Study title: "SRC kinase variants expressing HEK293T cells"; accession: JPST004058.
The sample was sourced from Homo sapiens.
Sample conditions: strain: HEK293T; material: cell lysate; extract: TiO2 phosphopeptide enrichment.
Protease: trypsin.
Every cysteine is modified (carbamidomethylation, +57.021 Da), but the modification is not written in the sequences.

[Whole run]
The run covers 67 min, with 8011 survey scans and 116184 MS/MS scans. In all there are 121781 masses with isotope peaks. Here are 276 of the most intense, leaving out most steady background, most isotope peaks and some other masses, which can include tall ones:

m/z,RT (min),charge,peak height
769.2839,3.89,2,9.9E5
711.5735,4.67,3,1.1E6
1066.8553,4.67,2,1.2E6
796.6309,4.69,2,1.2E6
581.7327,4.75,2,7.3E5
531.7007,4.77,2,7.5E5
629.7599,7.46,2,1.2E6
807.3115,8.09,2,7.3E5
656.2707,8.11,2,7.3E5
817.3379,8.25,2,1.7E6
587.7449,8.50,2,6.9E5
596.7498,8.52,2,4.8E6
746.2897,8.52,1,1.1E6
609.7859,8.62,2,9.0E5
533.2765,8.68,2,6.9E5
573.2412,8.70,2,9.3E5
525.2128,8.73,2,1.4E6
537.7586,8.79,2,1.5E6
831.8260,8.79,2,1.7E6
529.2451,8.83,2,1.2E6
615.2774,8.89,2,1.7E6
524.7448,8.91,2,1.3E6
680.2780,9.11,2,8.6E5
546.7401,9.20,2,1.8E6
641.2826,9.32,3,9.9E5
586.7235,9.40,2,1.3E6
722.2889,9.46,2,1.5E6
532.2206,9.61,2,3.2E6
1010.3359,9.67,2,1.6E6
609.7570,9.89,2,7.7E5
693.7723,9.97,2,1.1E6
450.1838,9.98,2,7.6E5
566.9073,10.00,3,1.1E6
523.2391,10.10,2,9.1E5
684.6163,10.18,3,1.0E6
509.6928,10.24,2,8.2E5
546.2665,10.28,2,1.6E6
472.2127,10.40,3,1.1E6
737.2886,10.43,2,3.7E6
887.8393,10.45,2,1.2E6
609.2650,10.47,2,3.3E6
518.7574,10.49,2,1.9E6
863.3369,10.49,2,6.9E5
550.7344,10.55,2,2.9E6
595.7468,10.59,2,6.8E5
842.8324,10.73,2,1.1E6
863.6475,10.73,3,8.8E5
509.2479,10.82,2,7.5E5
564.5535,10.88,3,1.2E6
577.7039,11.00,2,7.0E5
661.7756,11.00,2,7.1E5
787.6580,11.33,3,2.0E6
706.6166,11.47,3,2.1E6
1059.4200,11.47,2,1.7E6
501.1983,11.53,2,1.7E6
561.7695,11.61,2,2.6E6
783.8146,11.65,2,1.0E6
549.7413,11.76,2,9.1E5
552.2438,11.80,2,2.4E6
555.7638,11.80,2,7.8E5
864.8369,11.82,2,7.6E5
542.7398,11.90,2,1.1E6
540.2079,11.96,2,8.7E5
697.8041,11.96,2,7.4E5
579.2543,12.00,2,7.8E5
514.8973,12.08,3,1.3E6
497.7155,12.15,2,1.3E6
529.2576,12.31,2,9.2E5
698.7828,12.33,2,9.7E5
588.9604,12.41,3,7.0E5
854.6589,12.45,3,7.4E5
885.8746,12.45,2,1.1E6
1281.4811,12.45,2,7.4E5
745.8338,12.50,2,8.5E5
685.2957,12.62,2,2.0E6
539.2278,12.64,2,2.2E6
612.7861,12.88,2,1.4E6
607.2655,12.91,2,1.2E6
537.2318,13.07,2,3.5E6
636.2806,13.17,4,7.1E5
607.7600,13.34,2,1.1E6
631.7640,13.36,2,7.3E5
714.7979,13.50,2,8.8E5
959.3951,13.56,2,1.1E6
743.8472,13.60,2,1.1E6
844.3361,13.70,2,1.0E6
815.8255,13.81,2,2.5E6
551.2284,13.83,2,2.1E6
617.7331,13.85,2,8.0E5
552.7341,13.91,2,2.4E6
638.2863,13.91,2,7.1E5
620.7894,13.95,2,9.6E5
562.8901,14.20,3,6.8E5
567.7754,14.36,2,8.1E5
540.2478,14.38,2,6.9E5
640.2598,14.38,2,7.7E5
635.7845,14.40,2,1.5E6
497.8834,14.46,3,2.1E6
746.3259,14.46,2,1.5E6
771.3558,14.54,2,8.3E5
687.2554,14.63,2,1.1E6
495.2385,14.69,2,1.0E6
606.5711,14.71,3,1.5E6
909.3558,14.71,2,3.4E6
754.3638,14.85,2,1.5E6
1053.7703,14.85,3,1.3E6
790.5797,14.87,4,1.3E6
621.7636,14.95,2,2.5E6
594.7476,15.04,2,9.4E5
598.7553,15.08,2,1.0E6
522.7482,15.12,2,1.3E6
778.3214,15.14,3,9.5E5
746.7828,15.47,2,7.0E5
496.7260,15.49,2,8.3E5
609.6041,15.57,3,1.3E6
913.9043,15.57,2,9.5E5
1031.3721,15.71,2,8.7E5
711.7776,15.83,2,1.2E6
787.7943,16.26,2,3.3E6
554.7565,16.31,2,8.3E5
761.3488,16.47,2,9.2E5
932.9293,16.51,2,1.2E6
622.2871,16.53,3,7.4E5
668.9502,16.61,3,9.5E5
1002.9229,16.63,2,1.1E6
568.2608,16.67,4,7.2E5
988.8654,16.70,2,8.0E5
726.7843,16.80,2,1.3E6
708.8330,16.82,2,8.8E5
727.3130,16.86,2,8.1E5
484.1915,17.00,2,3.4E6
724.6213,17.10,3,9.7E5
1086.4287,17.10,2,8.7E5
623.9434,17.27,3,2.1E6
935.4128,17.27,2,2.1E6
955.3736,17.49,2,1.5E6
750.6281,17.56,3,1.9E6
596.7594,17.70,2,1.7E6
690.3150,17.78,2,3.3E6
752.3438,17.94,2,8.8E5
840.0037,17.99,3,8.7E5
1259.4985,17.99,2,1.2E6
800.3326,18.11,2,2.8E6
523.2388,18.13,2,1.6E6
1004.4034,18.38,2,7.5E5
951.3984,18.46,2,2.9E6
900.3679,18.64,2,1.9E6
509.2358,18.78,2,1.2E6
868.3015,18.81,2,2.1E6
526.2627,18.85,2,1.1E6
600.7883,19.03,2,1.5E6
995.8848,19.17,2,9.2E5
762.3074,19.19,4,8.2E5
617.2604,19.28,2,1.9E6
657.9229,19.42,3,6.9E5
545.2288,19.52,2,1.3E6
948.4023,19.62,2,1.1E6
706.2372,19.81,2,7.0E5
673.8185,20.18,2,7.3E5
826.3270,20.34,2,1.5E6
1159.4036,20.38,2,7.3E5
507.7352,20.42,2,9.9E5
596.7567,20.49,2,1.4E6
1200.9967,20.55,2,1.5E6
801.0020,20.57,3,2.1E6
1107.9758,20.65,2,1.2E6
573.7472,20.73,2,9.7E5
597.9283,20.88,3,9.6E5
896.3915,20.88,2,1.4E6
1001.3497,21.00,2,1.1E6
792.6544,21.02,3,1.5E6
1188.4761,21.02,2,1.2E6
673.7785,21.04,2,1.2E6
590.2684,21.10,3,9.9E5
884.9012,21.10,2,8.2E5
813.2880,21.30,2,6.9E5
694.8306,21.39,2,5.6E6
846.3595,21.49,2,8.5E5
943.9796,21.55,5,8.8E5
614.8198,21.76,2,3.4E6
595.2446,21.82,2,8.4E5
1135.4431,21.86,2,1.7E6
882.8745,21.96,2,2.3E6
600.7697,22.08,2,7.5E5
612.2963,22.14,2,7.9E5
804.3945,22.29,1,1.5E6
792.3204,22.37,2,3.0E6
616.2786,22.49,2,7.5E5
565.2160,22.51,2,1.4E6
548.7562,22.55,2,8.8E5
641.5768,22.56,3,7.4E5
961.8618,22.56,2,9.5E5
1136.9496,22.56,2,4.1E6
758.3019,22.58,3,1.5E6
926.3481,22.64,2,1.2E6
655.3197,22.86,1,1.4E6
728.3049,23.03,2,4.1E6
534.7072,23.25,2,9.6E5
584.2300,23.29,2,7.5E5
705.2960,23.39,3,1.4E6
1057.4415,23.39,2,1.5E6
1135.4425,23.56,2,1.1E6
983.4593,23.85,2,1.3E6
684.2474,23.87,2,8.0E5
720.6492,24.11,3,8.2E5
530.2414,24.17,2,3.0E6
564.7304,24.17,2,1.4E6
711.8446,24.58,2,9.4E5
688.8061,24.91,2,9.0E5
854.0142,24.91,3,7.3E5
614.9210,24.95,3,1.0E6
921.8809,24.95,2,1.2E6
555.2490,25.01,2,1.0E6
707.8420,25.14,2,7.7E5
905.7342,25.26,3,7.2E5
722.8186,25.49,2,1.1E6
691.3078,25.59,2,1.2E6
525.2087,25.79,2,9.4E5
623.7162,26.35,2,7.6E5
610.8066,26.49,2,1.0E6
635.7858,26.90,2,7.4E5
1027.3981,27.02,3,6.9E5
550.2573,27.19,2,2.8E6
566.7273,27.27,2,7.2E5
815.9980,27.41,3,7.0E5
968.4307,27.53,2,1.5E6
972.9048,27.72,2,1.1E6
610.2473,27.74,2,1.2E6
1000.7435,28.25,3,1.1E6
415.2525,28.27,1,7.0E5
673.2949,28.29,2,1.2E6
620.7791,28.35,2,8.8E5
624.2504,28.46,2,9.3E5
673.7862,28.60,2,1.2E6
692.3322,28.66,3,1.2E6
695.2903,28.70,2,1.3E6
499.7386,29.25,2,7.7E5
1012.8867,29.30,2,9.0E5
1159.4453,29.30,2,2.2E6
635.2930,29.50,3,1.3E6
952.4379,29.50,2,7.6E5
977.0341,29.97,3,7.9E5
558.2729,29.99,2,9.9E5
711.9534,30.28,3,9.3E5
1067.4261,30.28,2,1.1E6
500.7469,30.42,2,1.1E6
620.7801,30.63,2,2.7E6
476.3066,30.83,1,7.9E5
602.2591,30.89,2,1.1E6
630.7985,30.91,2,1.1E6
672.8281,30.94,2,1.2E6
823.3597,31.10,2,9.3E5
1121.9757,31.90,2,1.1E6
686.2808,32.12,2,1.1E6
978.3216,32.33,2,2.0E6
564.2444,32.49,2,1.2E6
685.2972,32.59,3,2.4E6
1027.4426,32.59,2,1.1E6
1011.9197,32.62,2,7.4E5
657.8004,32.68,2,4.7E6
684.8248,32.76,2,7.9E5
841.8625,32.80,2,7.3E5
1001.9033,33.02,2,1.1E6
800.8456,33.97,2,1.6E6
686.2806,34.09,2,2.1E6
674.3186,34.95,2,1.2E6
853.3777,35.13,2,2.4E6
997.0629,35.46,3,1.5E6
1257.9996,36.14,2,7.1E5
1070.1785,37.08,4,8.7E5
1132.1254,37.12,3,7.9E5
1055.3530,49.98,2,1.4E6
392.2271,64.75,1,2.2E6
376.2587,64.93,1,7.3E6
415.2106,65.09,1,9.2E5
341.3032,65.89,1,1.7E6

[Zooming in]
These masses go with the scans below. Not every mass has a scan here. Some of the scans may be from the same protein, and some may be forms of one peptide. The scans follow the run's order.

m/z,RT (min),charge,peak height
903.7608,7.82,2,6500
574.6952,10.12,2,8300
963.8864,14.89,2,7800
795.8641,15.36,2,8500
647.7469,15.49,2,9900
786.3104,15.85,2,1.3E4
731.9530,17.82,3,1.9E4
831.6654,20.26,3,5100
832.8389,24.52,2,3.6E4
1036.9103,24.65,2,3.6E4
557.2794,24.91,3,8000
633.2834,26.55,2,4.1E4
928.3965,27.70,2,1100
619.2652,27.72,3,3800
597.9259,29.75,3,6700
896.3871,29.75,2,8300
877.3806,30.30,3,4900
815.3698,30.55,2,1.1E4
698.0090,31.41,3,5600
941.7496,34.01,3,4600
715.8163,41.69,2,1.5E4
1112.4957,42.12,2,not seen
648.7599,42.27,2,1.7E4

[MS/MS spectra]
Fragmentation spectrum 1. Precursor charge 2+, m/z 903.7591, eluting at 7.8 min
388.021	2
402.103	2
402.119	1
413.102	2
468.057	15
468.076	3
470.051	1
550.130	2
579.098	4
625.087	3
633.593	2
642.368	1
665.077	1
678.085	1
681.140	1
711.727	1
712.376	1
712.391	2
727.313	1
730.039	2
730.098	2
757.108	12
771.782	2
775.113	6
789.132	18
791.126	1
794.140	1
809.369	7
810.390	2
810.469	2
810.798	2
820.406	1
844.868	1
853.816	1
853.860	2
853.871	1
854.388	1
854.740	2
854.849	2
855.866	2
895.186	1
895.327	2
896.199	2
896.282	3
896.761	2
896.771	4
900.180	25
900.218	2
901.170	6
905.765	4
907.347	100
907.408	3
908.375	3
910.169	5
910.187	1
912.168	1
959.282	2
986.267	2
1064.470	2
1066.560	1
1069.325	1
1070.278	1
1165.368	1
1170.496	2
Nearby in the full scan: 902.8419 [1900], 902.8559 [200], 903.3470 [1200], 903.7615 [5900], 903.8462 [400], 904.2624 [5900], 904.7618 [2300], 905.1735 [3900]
What each peak is: none
Leading candidate: no reliable match

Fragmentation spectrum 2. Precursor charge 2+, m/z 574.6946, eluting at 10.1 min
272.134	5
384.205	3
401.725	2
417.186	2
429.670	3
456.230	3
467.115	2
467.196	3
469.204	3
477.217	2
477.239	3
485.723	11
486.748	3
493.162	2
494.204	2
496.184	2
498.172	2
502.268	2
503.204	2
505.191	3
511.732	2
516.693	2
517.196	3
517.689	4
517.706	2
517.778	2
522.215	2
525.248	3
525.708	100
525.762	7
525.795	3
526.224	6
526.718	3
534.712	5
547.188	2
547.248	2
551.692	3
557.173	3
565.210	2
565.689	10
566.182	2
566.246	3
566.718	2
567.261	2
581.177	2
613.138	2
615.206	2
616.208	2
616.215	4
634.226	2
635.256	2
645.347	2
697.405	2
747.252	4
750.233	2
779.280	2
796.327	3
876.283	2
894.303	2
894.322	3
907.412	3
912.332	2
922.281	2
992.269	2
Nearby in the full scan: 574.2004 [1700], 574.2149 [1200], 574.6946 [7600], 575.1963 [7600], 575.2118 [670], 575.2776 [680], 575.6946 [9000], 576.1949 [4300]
What each peak is: 547.19 [y3 +Y[+79.9663]ER], 992.27 [y6 +DYS[+79.9663]], 272.13 [b2 +RD], 616.22 [y4-H3PO4], 779.28 [y5-H3PO4], 894.30 [y6-H3PO4], 417.19 [b3-H2O], 747.25 [b5-H3PO4], 876.28 [b6-H3PO4], 525.71 [precursor-H3PO4²⁺], 565.69 [precursor-H2O²⁺], 566.18 [precursor-NH3²⁺]
Leading candidate: RDYS[+79.9663]Y[+79.9663]ER
ID confidence: probable
Protein: Protein PRRC2A (PRRC2A, P48634)

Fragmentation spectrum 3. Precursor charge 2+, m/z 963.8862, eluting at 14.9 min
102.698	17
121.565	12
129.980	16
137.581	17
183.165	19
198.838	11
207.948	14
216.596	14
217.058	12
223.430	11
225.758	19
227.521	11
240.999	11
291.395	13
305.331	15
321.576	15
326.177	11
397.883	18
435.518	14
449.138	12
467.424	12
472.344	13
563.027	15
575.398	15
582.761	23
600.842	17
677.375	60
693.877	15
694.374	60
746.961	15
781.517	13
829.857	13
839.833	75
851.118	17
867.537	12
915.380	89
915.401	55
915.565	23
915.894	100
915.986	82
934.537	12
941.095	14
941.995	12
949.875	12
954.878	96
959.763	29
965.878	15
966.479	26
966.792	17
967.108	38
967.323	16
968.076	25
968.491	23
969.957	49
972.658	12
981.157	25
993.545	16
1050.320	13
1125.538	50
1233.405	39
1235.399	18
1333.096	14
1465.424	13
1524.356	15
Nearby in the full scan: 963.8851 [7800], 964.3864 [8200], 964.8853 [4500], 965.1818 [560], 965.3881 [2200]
What each peak is: 1233.41 [y9], 694.37 [b6], 954.88 [precursor-H2O²⁺]
Leading candidate: IHTGERPY[+79.9663]ACPDCDR
ID confidence: possible
Protein: DNA-binding protein REPIN1 (REPIN1, Q9BWE0), if the peptide is right

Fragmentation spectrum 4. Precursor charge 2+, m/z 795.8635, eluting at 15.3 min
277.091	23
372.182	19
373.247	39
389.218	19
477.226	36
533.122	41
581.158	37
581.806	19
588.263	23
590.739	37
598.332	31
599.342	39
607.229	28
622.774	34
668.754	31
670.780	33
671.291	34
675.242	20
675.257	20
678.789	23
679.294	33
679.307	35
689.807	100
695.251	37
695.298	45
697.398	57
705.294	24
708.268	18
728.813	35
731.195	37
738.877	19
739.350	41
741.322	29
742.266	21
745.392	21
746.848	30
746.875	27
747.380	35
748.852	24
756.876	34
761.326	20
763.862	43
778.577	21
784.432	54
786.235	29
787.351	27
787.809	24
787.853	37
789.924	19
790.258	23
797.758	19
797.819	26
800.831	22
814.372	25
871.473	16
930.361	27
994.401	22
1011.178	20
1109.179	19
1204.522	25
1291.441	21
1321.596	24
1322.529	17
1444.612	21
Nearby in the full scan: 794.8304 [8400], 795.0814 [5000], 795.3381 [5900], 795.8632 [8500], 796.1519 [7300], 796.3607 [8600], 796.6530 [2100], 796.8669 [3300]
What each peak is: 477.23 [y4], 598.33 [b5], 697.40 [b6 +V], 784.43 [b7 +S], 679.29 [b11²⁺], 1444.61 [b12 +S], 670.78 [b11-NH3²⁺], 746.88 [precursor-H3PO4²⁺], 787.35 [precursor-NH3²⁺], 747.38 [precursor-H3PO4²⁺+i], 787.85 [precursor-NH3²⁺+i]
Leading candidate: RLAEQVSSY[+79.9663]NESK
ID confidence: likely
Alternatives: RLAEQVSS[+79.9663]YNESK - unlikely
Protein: GPALPP motifs-containing protein 1 (GPALPP1, Q8IXQ4)

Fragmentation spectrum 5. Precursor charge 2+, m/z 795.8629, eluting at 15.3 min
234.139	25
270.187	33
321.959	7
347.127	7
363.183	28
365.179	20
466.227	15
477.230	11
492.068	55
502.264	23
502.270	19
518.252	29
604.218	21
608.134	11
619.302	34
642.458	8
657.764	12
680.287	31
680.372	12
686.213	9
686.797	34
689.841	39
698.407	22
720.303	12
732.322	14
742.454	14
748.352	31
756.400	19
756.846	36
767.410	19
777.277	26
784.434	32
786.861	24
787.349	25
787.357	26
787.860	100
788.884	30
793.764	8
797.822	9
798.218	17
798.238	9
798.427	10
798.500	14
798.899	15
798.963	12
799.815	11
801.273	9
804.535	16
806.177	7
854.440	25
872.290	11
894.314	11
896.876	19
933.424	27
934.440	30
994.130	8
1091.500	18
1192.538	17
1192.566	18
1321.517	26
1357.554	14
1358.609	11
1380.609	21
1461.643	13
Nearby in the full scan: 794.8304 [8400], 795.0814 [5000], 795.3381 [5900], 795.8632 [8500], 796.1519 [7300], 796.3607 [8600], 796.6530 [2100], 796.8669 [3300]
What each peak is: 234.14 [y2 +SK], 363.18 [y3 +E], 477.23 [y4 +N], 894.31 [y7 +SSY[+79.9663]], 1321.52 [y11], 270.19 [b2 +RL], 784.43 [b7], 1357.55 [b11], 680.37 [b6-NH3], 767.41 [b7-NH3], 854.44 [b8-NH3], 786.86 [precursor-H2O²⁺], 787.35 [precursor-NH3²⁺], 787.36 [precursor-H2O²⁺+i]
Leading candidate: RLAEQVSSY[+79.9663]NESK
ID confidence: probable
Alternatives: RLAEQVSS[+79.9663]YNESK - unlikely; RLAEQVS[+79.9663]SYNESK - unlikely
Protein: GPALPP motifs-containing protein 1 (GPALPP1, Q8IXQ4)

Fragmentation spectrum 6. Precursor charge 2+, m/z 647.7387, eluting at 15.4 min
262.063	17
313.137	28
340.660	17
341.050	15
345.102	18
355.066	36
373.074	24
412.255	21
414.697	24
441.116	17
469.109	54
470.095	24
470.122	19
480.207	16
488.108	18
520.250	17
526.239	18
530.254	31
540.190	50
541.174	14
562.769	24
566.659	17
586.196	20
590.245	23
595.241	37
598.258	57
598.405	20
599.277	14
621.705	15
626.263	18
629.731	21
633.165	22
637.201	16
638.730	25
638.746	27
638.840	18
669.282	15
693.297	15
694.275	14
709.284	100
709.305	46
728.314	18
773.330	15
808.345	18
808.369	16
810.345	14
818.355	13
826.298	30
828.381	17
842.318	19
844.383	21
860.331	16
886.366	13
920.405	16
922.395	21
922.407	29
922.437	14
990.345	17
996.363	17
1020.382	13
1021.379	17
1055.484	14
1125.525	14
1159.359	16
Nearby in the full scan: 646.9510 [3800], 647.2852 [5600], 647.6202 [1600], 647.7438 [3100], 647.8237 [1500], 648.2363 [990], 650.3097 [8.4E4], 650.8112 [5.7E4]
What each peak is: 480.21 [y4], 595.24 [y5 +D], 709.28 [y6 +N], 808.35 [y7 +V], 922.40 [y8 +N], 373.07 [b2 +EY[+79.9663]], 586.20 [b4 +NV], 355.07 [b2-H2O], 469.11 [b3-H2O], 470.10 [b3-NH3], 638.73 [precursor-H2O²⁺], 345.10 [internal-NDD]
Leading candidate: EY[+79.9663]NVNDDSMK
ID confidence: confident
Protein: Helicase-like transcription factor (HLTF, Q14527)

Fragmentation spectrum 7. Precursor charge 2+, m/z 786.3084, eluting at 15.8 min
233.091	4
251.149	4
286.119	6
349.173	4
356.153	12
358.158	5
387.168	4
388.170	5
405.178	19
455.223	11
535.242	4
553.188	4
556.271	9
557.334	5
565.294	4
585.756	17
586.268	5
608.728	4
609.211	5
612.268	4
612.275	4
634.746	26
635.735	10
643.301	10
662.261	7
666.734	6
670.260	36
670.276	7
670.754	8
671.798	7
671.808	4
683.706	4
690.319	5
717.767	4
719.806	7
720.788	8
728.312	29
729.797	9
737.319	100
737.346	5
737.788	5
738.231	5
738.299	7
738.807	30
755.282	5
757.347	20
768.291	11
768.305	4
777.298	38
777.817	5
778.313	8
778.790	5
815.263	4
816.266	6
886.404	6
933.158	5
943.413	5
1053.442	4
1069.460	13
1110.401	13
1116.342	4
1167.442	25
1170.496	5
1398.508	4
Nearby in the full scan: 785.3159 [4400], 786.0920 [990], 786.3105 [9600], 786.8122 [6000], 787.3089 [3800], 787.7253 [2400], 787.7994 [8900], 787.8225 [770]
What each peak is: 356.15 [y3 +AEH], 455.22 [y4 +V], 556.27 [y5 +T], 643.30 [y6 +S], 757.35 [y7 +N], 886.40 [y8 +E], 943.41 [y9 +G], 1110.40 [y10 +S[+79.9663]], 1167.44 [y11 +G], 634.75 [y12²⁺ +T], 670.26 [y13²⁺ +A], 720.79 [y14²⁺ +T], 233.09 [b2 +MT], 405.18 [b4 +AT], 815.26 [b8], 1069.46 [y11-H3PO4], 1170.50 [y12-H3PO4], 585.76 [y12-H3PO4²⁺], 671.80 [y14-H3PO4²⁺], 286.12 [b3-H2O], 387.17 [b4-H2O], 1398.51 [b14-H2O], 737.32 [precursor-H3PO4²⁺], 777.30 [precursor-H2O²⁺]
Leading candidate: MTATGS[+79.9663]GENSTVAEH
ID confidence: confident
Protein: COP9 signalosome complex subunit 6 (COPS6, Q7L5N1)

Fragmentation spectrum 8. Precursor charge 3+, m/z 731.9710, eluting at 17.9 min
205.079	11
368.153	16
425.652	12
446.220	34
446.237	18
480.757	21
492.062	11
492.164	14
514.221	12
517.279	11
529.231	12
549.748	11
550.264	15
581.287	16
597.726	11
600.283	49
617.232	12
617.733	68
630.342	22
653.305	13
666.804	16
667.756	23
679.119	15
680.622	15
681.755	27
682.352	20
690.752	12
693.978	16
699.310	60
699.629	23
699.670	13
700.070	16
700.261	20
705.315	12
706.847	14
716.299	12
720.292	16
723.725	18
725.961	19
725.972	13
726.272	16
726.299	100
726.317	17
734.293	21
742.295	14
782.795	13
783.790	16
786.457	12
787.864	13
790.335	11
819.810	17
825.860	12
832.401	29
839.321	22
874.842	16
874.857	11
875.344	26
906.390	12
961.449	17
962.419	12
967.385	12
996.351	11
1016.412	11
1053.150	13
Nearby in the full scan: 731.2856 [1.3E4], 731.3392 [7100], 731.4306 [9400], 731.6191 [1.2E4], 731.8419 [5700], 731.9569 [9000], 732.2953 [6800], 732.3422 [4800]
What each peak is: 446.22 [y4], 630.34 [y6 +LA], 832.40 [y8 +SD], 961.45 [y9 +E], 549.75 [y10²⁺ +H], 600.28 [y11²⁺ +T], 699.31 [b7], 617.23 [b11²⁺], 681.76 [b12²⁺ +E], 782.80 [b14²⁺ +SD], 839.32 [b15²⁺ +L], 874.84 [b16²⁺ +A], 790.34 [b15-H3PO4²⁺], 825.86 [b16-H3PO4²⁺], 725.96 [precursor-H2O³⁺], 726.30 [precursor-NH3³⁺], 875.34 [b16²⁺+i]
Leading candidate: [-17.0265]-QRGSETGS[+79.9663]ETHESDLAPSDK
ID confidence: possible
Alternatives: [-17.0265]-QRGS[+79.9663]ETGSETHESDLAPSDK - unlikely; [-17.0265]-QRGSETGSET[+79.9663]HESDLAPSDK - unlikely; [-17.0265]-QRGSET[+79.9663]GSETHESDLAPSDK - unlikely
Protein: Protein PRRC2A (PRRC2A, P48634)

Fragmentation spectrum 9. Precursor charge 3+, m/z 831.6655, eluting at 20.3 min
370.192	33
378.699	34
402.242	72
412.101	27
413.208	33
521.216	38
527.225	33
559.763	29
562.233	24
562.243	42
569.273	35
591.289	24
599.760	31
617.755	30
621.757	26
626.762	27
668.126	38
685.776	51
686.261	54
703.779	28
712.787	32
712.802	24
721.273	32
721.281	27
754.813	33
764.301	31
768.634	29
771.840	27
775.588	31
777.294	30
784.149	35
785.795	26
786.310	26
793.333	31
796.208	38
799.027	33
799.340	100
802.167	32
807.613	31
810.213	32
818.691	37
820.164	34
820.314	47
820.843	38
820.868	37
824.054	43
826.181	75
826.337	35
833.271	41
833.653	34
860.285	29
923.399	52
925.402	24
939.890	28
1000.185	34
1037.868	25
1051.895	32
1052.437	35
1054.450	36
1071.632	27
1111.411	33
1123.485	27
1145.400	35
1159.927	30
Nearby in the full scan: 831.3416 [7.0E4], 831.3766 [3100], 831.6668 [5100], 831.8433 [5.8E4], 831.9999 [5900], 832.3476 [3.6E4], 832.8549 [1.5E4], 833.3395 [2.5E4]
What each peak is: 402.24 [y3 +QVR], 378.70 [y6²⁺ +PEQ], 923.40 [y7 +S[+79.9663]], 1052.44 [y8 +E], 1123.49 [y9 +A], 562.24 [y9²⁺], 626.76 [y10²⁺ +E], 712.79 [y12²⁺ +GD], 777.29 [y13²⁺ +E], 721.28 [b13²⁺], 785.80 [b14²⁺ +E], 1159.93 [b20²⁺], 370.19 [y6-NH3²⁺], 413.21 [y7-H3PO4²⁺], 617.76 [y10-H2O²⁺], 703.78 [y12-H2O²⁺], 820.31 [b15-H3PO4²⁺], 860.29 [b15-H2O²⁺], 1037.87 [b18-NH3²⁺]
Leading candidate: TLRESDS[+79.9663]AEGDEAES[+79.9663]PEQQVR
ID confidence: possible
Alternatives: TLRES[+79.9663]DSAEGDEAES[+79.9663]PEQQVR - unlikely; T[+79.9663]LRESDSAEGDEAES[+79.9663]PEQQVR - unlikely
Protein: DENN domain-containing protein 1A (DENND1A, Q8TEH3)

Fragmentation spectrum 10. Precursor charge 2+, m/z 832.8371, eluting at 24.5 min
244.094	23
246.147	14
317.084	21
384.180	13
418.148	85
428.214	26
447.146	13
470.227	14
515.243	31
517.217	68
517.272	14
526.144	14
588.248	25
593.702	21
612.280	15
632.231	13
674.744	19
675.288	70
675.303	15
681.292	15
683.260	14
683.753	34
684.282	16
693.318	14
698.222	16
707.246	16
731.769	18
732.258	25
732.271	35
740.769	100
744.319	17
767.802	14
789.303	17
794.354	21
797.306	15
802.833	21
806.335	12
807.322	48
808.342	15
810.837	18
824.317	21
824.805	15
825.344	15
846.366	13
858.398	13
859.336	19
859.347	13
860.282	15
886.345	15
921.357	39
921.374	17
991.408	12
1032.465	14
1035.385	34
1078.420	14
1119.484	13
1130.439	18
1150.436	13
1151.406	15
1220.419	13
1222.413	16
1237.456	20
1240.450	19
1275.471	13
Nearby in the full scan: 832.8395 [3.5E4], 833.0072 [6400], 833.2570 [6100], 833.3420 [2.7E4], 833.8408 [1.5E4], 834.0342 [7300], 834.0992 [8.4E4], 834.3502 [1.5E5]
What each peak is: 418.15 [y2 +Y[+79.9663]R], 517.22 [y3 +V], 588.25 [y4 +A], 675.29 [y5 +S], 806.34 [y6 +M], 921.36 [y7 +D], 1035.39 [y8 +N], 1150.44 [y9 +D], 1237.46 [y10 +S], 683.26 [y11²⁺ +Q], 740.77 [y12²⁺ +D], 797.31 [y13²⁺ +L], 428.21 [b4], 515.24 [b5 +S], 744.32 [b7 +DN], 859.35 [b8 +D], 789.30 [y6-NH3], 1220.42 [y10-NH3], 674.74 [y11-NH3²⁺], 731.77 [y12-H2O²⁺], 732.26 [y12-NH3²⁺], 1130.44 [b11-H2O], 824.32 [precursor-NH3²⁺], 244.09 [internal-DQ]
Leading candidate: ALDQSDNDMSAVY[+79.9663]R
ID confidence: confident
Protein: Cytokine-like nuclear factor N-PAC (GLYR1, Q49A26)

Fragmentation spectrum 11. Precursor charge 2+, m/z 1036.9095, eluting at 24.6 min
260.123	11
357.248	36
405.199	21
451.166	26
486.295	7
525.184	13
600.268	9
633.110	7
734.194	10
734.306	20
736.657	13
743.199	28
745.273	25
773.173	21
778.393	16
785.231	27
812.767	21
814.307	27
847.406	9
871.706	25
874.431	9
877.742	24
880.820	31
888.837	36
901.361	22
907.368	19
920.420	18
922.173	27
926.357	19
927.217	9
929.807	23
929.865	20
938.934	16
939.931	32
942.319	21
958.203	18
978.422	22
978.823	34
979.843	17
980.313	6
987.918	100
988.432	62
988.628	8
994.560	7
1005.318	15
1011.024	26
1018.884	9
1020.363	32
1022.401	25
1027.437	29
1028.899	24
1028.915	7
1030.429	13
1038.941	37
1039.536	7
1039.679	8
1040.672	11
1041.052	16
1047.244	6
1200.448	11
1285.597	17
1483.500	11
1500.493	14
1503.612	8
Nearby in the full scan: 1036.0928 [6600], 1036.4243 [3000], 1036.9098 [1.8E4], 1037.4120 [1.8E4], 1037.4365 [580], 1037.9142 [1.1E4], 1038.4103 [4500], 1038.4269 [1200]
What each peak is: 357.25 [y3 +IPK], 486.30 [y4 +E], 778.39 [y6 +YE], 1503.61 [y12], 745.27 [b13-H3PO4²⁺], 987.92 [precursor-H3PO4²⁺]
Leading candidate: T[+79.9663]ASETRS[+79.9663]EGSEYEEIPK
ID confidence: unlikely
Alternatives: TASETRS[+79.9663]EGS[+79.9663]EYEEIPK - unlikely; T[+79.9663]ASETRSEGS[+79.9663]EYEEIPK - unlikely; TASET[+79.9663]RS[+79.9663]EGSEYEEIPK - unlikely
Protein: Protein PRRC2A (PRRC2A, P48634), if the peptide is right

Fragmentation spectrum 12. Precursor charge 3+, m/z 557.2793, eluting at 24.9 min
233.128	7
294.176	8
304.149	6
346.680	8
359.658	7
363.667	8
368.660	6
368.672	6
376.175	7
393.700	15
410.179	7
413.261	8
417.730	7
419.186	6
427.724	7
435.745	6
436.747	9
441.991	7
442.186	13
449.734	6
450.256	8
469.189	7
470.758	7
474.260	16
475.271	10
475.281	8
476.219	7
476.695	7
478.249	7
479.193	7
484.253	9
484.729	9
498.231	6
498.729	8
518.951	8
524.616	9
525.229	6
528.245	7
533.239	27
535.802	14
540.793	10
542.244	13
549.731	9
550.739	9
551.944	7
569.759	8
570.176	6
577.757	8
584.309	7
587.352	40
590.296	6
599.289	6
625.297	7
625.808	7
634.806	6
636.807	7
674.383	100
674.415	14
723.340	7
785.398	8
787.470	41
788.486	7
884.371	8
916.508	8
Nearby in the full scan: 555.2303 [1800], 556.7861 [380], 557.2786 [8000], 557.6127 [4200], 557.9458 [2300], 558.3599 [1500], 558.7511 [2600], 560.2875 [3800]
What each peak is: 474.26 [y4], 587.35 [y5 +L], 294.18 [y5²⁺], 674.38 [y6 +S], 787.47 [y7 +I], 916.51 [y8 +E], 413.26 [b3 +RKQ], 442.19 [b7²⁺], 498.73 [b8²⁺ +I], 542.24 [b9²⁺ +S], 368.66 [b6-H2O²⁺], 785.40 [b7-H3PO4], 449.73 [b8-H3PO4²⁺], 533.24 [b9-H2O²⁺], 625.30 [b11-H2O²⁺], 524.62 [precursor-H3PO4³⁺]
Leading candidate: RKQS[+79.9663]SSEISLAVER
ID confidence: possible
Alternatives: RKQSS[+79.9663]SEISLAVER - unlikely; RKQSSS[+79.9663]EISLAVER - unlikely
Protein: Protein PRRC2A (PRRC2A, P48634)

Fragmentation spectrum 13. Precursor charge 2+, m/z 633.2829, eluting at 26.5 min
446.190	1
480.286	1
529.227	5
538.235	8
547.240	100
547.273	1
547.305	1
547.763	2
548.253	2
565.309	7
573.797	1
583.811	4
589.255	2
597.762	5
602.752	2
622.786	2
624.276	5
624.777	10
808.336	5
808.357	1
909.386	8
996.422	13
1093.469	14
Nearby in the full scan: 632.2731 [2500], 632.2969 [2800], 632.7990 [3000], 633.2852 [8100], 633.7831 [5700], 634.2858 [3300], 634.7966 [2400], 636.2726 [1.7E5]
What each peak is: 565.31 [y5], 808.34 [y6 +Y[+79.9663]], 909.39 [y7 +T], 996.42 [y8 +S], 1093.47 [y9 +P], 547.24 [y9²⁺], 597.76 [y10²⁺ +T], 446.19 [y7-H2O²⁺], 538.24 [y9-H2O²⁺], 589.26 [y10-NH3²⁺], 624.28 [precursor-H2O²⁺]
Leading candidate: ATPSTY[+79.9663]SGVFR
ID confidence: confident
Protein: Protein PRRC2A (PRRC2A, P48634)

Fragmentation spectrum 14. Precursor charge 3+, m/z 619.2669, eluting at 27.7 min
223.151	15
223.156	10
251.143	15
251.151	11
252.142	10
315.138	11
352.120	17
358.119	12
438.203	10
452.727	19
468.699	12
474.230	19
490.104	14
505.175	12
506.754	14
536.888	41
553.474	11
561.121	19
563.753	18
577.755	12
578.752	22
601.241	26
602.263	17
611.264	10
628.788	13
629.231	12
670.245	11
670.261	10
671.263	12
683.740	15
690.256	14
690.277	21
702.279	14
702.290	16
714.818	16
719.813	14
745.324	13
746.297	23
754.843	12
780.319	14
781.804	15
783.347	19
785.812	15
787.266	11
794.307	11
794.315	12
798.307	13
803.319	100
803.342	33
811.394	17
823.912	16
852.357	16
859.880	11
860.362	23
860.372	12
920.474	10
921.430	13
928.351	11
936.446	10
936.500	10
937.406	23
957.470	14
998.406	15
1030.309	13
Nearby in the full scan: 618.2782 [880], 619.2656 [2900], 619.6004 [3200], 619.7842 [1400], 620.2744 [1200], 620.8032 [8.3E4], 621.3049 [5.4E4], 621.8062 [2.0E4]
What each peak is: 601.24 [y4], 702.29 [y5 +T], 468.70 [y7²⁺ +PH], 690.28 [y10²⁺ +SLY[+79.9663]], 803.32 [y12²⁺ +PE], 859.88 [y13²⁺ +L], 251.15 [b2 +HL], 577.76 [b9²⁺], 746.30 [y11-NH3²⁺], 794.32 [y12-H2O²⁺], 798.31 [b12-NH3²⁺], 223.16 [a2], 670.25 [internal-PESLY[+79.9663]]
Leading candidate: HLPESLY[+79.9663]PHTY[+79.9663]NPK
ID confidence: probable
Protein: DNA topoisomerase 2-binding protein 1 (TOPBP1, Q92547)

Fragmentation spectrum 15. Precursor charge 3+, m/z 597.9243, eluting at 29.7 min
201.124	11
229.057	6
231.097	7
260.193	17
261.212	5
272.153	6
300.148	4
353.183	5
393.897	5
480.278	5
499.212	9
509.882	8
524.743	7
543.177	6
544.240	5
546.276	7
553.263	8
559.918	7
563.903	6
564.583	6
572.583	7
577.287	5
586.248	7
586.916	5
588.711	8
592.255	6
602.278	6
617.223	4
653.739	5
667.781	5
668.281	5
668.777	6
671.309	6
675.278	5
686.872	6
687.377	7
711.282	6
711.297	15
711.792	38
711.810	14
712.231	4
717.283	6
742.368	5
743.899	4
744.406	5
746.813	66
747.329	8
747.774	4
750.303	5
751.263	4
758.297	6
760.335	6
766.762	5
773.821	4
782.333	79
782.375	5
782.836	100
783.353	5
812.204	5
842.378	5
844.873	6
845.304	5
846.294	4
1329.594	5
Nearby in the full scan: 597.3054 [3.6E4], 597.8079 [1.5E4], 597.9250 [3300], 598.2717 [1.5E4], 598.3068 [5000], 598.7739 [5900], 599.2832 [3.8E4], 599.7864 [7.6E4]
What each peak is: 260.19 [y2 +LK], 353.18 [y6²⁺], 667.78 [y10²⁺], 711.30 [y11²⁺ +S], 746.81 [y12²⁺ +A], 782.33 [y13²⁺ +A], 544.24 [y8-NH3²⁺], 773.82 [y13-NH3²⁺], 201.12 [a2], 592.26 [precursor-NH3³⁺], 668.28 [y10²⁺+i], 782.84 [y13²⁺+i]
Leading candidate: DLAASDDY[+79.9663]RGCLDLK
ID confidence: probable
Protein: Deoxynucleotidyltransferase terminal-interacting protein 1 (DNTTIP1, Q9H147)

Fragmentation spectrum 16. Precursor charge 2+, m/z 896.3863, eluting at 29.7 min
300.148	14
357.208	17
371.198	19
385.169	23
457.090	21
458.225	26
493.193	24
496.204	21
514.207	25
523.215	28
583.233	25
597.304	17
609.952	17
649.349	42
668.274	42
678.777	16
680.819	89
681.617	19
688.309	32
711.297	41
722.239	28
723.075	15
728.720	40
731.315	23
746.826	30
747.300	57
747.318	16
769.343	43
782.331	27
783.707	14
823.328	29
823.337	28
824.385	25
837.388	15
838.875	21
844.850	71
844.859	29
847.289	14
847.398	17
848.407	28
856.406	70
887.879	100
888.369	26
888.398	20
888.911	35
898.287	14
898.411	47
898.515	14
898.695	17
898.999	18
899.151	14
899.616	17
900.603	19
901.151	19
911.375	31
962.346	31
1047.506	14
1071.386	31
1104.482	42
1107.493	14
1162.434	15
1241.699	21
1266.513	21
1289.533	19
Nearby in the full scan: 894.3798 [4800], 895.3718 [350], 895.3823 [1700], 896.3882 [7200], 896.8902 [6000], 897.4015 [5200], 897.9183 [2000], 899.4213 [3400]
What each peak is: 1104.48 [y8], 711.30 [y11²⁺ +SDD], 782.33 [y13²⁺ +AA], 838.88 [y14²⁺ +L], 371.20 [b4], 458.23 [b5 +S], 823.33 [b14²⁺], 357.21 [y3-H2O], 847.40 [precursor-H3PO4²⁺], 887.88 [precursor-NH3²⁺]
Leading candidate: DLAASDDY[+79.9663]RGCLDLK
ID confidence: probable
Protein: Deoxynucleotidyltransferase terminal-interacting protein 1 (DNTTIP1, Q9H147)

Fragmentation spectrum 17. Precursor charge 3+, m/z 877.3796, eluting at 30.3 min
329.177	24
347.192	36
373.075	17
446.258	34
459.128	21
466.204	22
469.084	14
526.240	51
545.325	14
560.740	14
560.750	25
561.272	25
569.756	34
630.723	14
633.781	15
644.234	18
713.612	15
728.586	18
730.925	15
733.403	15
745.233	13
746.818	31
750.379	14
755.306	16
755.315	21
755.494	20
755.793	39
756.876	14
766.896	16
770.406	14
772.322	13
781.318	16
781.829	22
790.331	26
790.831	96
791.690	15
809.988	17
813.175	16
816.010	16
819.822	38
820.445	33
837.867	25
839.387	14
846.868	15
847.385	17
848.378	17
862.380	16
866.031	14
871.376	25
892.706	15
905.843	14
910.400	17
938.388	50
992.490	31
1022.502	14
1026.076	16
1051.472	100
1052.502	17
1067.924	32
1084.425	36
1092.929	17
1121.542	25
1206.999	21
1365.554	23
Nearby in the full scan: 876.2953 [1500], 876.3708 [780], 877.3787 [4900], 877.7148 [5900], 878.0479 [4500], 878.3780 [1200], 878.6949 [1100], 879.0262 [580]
What each peak is: 347.19 [y3 +EAK], 446.26 [y4 +V], 545.33 [y5 +V], 733.40 [y7 +ST], 820.45 [y8 +S], 992.49 [y10 +N[+0.9840]G], 1121.54 [y11 +E], 561.27 [y11²⁺], 746.82 [y13²⁺ +QY[+79.9663]], 790.33 [y14²⁺ +S], 846.87 [y15²⁺ +L], 466.20 [b4], 938.39 [b8], 1051.47 [b9 +L], 526.24 [b9²⁺], 569.76 [b10²⁺ +S], 633.78 [b11²⁺ +Q], 755.31 [b12²⁺ +Y[+79.9663]], 819.82 [b13²⁺ +E], 905.84 [b15²⁺ +N[+0.9840]G], 1092.93 [b19²⁺], 1207.00 [b21²⁺ +VE], 329.18 [y3-H2O], 781.32 [y14-H2O²⁺], 781.83 [y14-NH3²⁺], 837.87 [y15-H2O²⁺], 560.75 [b10-H2O²⁺], 1084.43 [b19-NH3²⁺], 871.38 [precursor-H2O³⁺], 459.13 [internal-SQY[+79.9663]]
Leading candidate: HEQADEDLLSQY[+79.9663]EN[+0.9840]GSSTVVEAK
ID confidence: probable
Protein: DNA topoisomerase 2-binding protein 1 (TOPBP1, Q92547)

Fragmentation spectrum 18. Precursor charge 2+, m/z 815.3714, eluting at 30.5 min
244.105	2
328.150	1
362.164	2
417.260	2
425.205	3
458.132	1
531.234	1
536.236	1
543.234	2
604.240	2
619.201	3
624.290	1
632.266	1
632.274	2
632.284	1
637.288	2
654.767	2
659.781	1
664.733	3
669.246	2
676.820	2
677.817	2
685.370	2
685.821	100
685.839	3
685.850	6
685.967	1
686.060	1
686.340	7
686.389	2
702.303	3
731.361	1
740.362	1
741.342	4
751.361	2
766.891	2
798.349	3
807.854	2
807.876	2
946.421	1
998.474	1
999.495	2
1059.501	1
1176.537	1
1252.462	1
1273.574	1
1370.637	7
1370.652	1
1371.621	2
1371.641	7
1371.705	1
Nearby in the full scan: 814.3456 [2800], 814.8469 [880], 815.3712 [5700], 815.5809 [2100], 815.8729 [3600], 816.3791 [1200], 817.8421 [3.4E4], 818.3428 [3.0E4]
What each peak is: 531.23 [y3 +Y[+79.9663]LR], 632.28 [y4 +T], 731.36 [y5 +V], 946.42 [y7 +SQ], 1176.54 [y9 +TE], 1273.57 [y10 +P], 637.29 [y10²⁺], 1370.64 [y11 +P], 685.82 [y11²⁺], 998.47 [b9], 676.82 [y11-H2O²⁺], 741.34 [y12-NH3²⁺], 328.15 [internal-PTE], 425.21 [internal-PPTE], 1371.64 [y11+i]
Leading candidate: MQPPTESQVTY[+79.9663]LR
ID confidence: confident
Protein: Probable ATP-dependent RNA helicase DHX37 (DHX37, Q8IY37)

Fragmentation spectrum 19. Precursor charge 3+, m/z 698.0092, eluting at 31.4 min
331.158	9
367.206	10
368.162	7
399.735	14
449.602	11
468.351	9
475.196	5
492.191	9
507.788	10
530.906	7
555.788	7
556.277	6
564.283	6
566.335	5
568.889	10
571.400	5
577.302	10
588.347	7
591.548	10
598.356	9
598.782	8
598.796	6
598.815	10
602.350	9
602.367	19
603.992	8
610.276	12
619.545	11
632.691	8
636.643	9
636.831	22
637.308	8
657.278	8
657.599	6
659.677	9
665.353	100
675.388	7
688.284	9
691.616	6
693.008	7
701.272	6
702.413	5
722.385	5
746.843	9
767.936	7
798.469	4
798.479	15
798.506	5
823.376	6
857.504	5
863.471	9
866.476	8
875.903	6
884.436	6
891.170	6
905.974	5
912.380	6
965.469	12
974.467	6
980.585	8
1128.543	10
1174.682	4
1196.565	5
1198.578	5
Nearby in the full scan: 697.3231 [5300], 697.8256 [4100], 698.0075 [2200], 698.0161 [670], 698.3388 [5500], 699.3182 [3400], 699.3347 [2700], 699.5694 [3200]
What each peak is: 602.35 [y6], 798.47 [y8 +PV], 399.74 [y8²⁺], 965.47 [y9 +S[+79.9663]], 636.83 [y12²⁺ +PPL], 564.28 [b11²⁺], 980.59 [y10-H3PO4], 1174.68 [y12-H3PO4], 905.97 [y18-NH3²⁺], 722.39 [b8-H3PO4], 1196.57 [b12-H3PO4], 598.80 [b12-H3PO4²⁺], 665.35 [precursor-H3PO4³⁺], 475.20 [internal-PPLS[+79.9663]]
Leading candidate: S[+79.9663]PSGPVKSPPLS[+79.9663]PVGTTPVK
ID confidence: possible
Alternatives: SPSGPVKS[+79.9663]PPLS[+79.9663]PVGTTPVK - unlikely; SPS[+79.9663]GPVKSPPLS[+79.9663]PVGTTPVK - unlikely
Protein: Ashwin (C2orf49, Q9BVC5)

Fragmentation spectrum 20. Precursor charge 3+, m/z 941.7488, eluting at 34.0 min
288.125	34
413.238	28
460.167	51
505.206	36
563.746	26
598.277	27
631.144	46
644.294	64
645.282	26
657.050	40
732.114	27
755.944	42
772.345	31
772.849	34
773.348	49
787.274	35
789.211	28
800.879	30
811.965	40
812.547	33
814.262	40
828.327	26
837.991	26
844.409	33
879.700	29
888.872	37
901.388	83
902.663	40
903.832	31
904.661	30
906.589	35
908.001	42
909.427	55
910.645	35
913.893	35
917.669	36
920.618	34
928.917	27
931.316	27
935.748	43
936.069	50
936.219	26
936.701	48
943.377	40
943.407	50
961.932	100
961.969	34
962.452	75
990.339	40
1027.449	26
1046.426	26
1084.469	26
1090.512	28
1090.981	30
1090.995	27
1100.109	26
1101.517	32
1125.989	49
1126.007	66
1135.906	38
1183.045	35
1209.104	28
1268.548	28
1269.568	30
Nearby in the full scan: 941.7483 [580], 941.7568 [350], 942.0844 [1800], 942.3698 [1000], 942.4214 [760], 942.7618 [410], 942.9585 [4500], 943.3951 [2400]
What each peak is: 961.93 [y18²⁺], 1126.01 [y21²⁺ +AQE], 1268.55 [y24²⁺ +GDL], 460.17 [b5], 644.29 [b7 +LA], 772.35 [b8 +Q], 901.39 [b9 +E], 935.75 [precursor-H2O³⁺], 936.07 [precursor-NH3³⁺]
Leading candidate: ATDGDLAQEPGPGLTFEDSGNPKS[+79.9663]PDK
ID confidence: possible
Alternatives: ATDGDLAQEPGPGLTFEDS[+79.9663]GNPKSPDK - unlikely
Protein: Trinucleotide repeat-containing gene 18 protein (TNRC18, O15417), if the peptide is right

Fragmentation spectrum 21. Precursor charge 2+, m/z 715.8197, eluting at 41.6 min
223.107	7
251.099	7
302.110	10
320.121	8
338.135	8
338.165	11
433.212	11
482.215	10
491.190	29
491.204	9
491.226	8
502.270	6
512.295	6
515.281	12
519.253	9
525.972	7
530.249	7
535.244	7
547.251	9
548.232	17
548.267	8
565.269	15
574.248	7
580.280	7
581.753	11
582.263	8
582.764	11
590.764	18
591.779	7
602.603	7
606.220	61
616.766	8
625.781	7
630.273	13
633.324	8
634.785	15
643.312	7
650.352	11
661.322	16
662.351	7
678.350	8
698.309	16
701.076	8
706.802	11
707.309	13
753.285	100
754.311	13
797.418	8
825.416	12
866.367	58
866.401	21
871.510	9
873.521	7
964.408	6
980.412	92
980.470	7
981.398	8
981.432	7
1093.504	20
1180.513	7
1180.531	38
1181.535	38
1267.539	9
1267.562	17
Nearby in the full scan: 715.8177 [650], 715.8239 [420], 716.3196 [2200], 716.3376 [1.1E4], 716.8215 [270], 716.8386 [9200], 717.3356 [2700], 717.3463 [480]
What each peak is: 491.19 [y3 +TY[+79.9663]K], 606.22 [y4 +D], 753.29 [y5 +F], 866.37 [y6 +L], 980.41 [y7 +N], 1093.50 [y8 +L], 547.25 [y8²⁺], 1180.53 [y9 +S], 590.76 [y9²⁺], 1267.56 [y10 +S], 251.10 [b2 +YS], 338.14 [b3 +S], 565.27 [b5 +LN], 678.35 [b6 +L], 825.42 [b7 +F], 581.75 [y9-H2O²⁺], 582.26 [y9-NH3²⁺], 625.78 [y10-NH3²⁺], 320.12 [b3-H2O], 433.21 [b4-H2O], 548.23 [b5-NH3], 661.32 [b6-NH3], 223.11 [a2], 650.35 [a6], 797.42 [a7], 706.80 [precursor-H2O²⁺], 707.31 [precursor-NH3²⁺], 582.76 [y9-NH3²⁺+i], 1181.54 [y9+i]
Leading candidate: YSSLNLFDTY[+79.9663]K
ID confidence: confident
Protein: Protein PRRC2A (PRRC2A, P48634)

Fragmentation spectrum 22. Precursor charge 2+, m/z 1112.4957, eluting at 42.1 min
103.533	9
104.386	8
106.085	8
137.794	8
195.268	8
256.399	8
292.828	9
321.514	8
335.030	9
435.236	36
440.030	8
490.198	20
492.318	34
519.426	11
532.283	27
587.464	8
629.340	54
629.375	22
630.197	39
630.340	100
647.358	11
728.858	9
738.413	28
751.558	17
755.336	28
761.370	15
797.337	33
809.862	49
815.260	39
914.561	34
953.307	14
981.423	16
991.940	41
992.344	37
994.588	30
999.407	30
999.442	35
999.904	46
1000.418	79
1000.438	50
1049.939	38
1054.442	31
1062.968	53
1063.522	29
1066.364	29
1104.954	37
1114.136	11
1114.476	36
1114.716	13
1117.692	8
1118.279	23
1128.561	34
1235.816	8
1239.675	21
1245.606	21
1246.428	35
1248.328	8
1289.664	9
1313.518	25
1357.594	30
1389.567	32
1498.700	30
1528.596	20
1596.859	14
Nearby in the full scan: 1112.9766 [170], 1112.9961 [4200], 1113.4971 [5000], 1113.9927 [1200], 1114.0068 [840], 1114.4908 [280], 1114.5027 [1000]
What each peak is: 435.24 [y3 +PYR], 532.28 [y4 +P], 629.34 [y5 +P], 981.42 [y9], 1528.60 [y14], 999.41 [y18²⁺], 1128.56 [b10], 492.32 [b5-H2O], 1063.52 [precursor-H3PO4²⁺], 999.90 [y18²⁺+i]
Leading candidate: LLPSVWSESEDGAGS[+79.9663]PPPYR
ID confidence: probable
Protein: Methyl-CpG-binding domain protein 1 (MBD1, Q9UIS9)

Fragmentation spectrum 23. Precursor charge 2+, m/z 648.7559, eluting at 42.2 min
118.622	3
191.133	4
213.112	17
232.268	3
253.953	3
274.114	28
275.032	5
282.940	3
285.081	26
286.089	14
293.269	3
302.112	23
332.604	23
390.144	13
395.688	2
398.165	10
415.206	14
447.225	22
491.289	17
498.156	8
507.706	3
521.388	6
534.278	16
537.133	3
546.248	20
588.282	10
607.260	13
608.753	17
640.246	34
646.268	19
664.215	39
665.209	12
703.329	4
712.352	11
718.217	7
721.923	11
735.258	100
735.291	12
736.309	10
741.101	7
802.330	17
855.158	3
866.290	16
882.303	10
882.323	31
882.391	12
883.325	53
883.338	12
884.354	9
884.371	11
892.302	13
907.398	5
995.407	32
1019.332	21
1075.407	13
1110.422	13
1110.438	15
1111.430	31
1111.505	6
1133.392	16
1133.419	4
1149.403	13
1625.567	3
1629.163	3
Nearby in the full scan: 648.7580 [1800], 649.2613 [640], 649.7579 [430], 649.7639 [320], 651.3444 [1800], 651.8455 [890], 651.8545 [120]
What each peak is: 390.14 [y2 +Y[+79.9663]K], 664.22 [y4 +CN], 735.26 [y5 +A], 882.32 [y6 +F], 995.41 [y7 +L], 1110.44 [y8 +D], 302.11 [b2 +WD], 415.21 [b3 +L], 718.22 [y5-NH3], 1133.39 [b8-NH3], 274.11 [a2], 640.25 [precursor-NH3²⁺], 447.23 [internal-DLFA]
Leading candidate: WDLFACNY[+79.9663]K
ID confidence: probable
Protein: Cohesin subunit SA-2 (STAG2, Q8N3U4)

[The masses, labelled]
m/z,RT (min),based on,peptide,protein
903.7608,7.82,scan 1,unlabelled,-
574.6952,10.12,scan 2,RDYS[+79.9663]Y[+79.9663]ER,PRRC2A
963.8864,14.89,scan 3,IHTGERPY[+79.9663]ACPDCDR (uncertain),"REPIN1, if the peptide is right"
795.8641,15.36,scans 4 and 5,RLAEQVSSY[+79.9663]NESK (site uncertain),GPALPP1
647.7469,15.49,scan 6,EY[+79.9663]NVNDDSMK,HLTF
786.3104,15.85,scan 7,MTATGS[+79.9663]GENSTVAEH,COPS6
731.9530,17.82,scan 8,[-17.0265]-QRGSETGS[+79.9663]ETHESDLAPSDK (site uncertain),PRRC2A
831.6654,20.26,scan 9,TLRESDS[+79.9663]AEGDEAES[+79.9663]PEQQVR (site uncertain),DENND1A
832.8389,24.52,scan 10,ALDQSDNDMSAVY[+79.9663]R,GLYR1
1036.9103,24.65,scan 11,T[+79.9663]ASETRS[+79.9663]EGSEYEEIPK (only a guess),"PRRC2A, if the peptide is right"
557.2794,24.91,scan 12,RKQS[+79.9663]SSEISLAVER (site uncertain),PRRC2A
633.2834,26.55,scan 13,ATPSTY[+79.9663]SGVFR,PRRC2A
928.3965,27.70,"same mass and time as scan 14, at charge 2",HLPESLY[+79.9663]PHTY[+79.9663]NPK,TOPBP1
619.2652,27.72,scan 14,HLPESLY[+79.9663]PHTY[+79.9663]NPK,TOPBP1
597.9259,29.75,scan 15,DLAASDDY[+79.9663]RGCLDLK,DNTTIP1
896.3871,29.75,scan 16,DLAASDDY[+79.9663]RGCLDLK,DNTTIP1
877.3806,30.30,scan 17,HEQADEDLLSQY[+79.9663]EN[+0.9840]GSSTVVEAK,TOPBP1
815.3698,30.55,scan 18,MQPPTESQVTY[+79.9663]LR,DHX37
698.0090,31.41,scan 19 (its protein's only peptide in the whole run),S[+79.9663]PSGPVKSPPLS[+79.9663]PVGTTPVK (site uncertain),C2orf49 (rests on one peptide)
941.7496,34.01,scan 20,ATDGDLAQEPGPGLTFEDSGNPKS[+79.9663]PDK (only a guess),"TNRC18, if the peptide is right"
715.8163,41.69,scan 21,YSSLNLFDTY[+79.9663]K,PRRC2A
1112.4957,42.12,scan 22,LLPSVWSESEDGAGS[+79.9663]PPPYR,MBD1
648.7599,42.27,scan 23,WDLFACNY[+79.9663]K,STAG2

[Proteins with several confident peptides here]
- Scans 2, 8, 12, 13 and 21: 5 peptides of Protein PRRC2A (PRRC2A, P48634). These scans cover residues 17-27, 453-466, 1011-1017, 1103-1122 and 2092-2102 of its 2157 residues. Scan 11 may belong here too.
- Scans 14 and 17: 2 peptides of DNA topoisomerase 2-binding protein 1 (TOPBP1, Q92547). These scans cover residues 483-505 and 983-996 of its 1522 residues.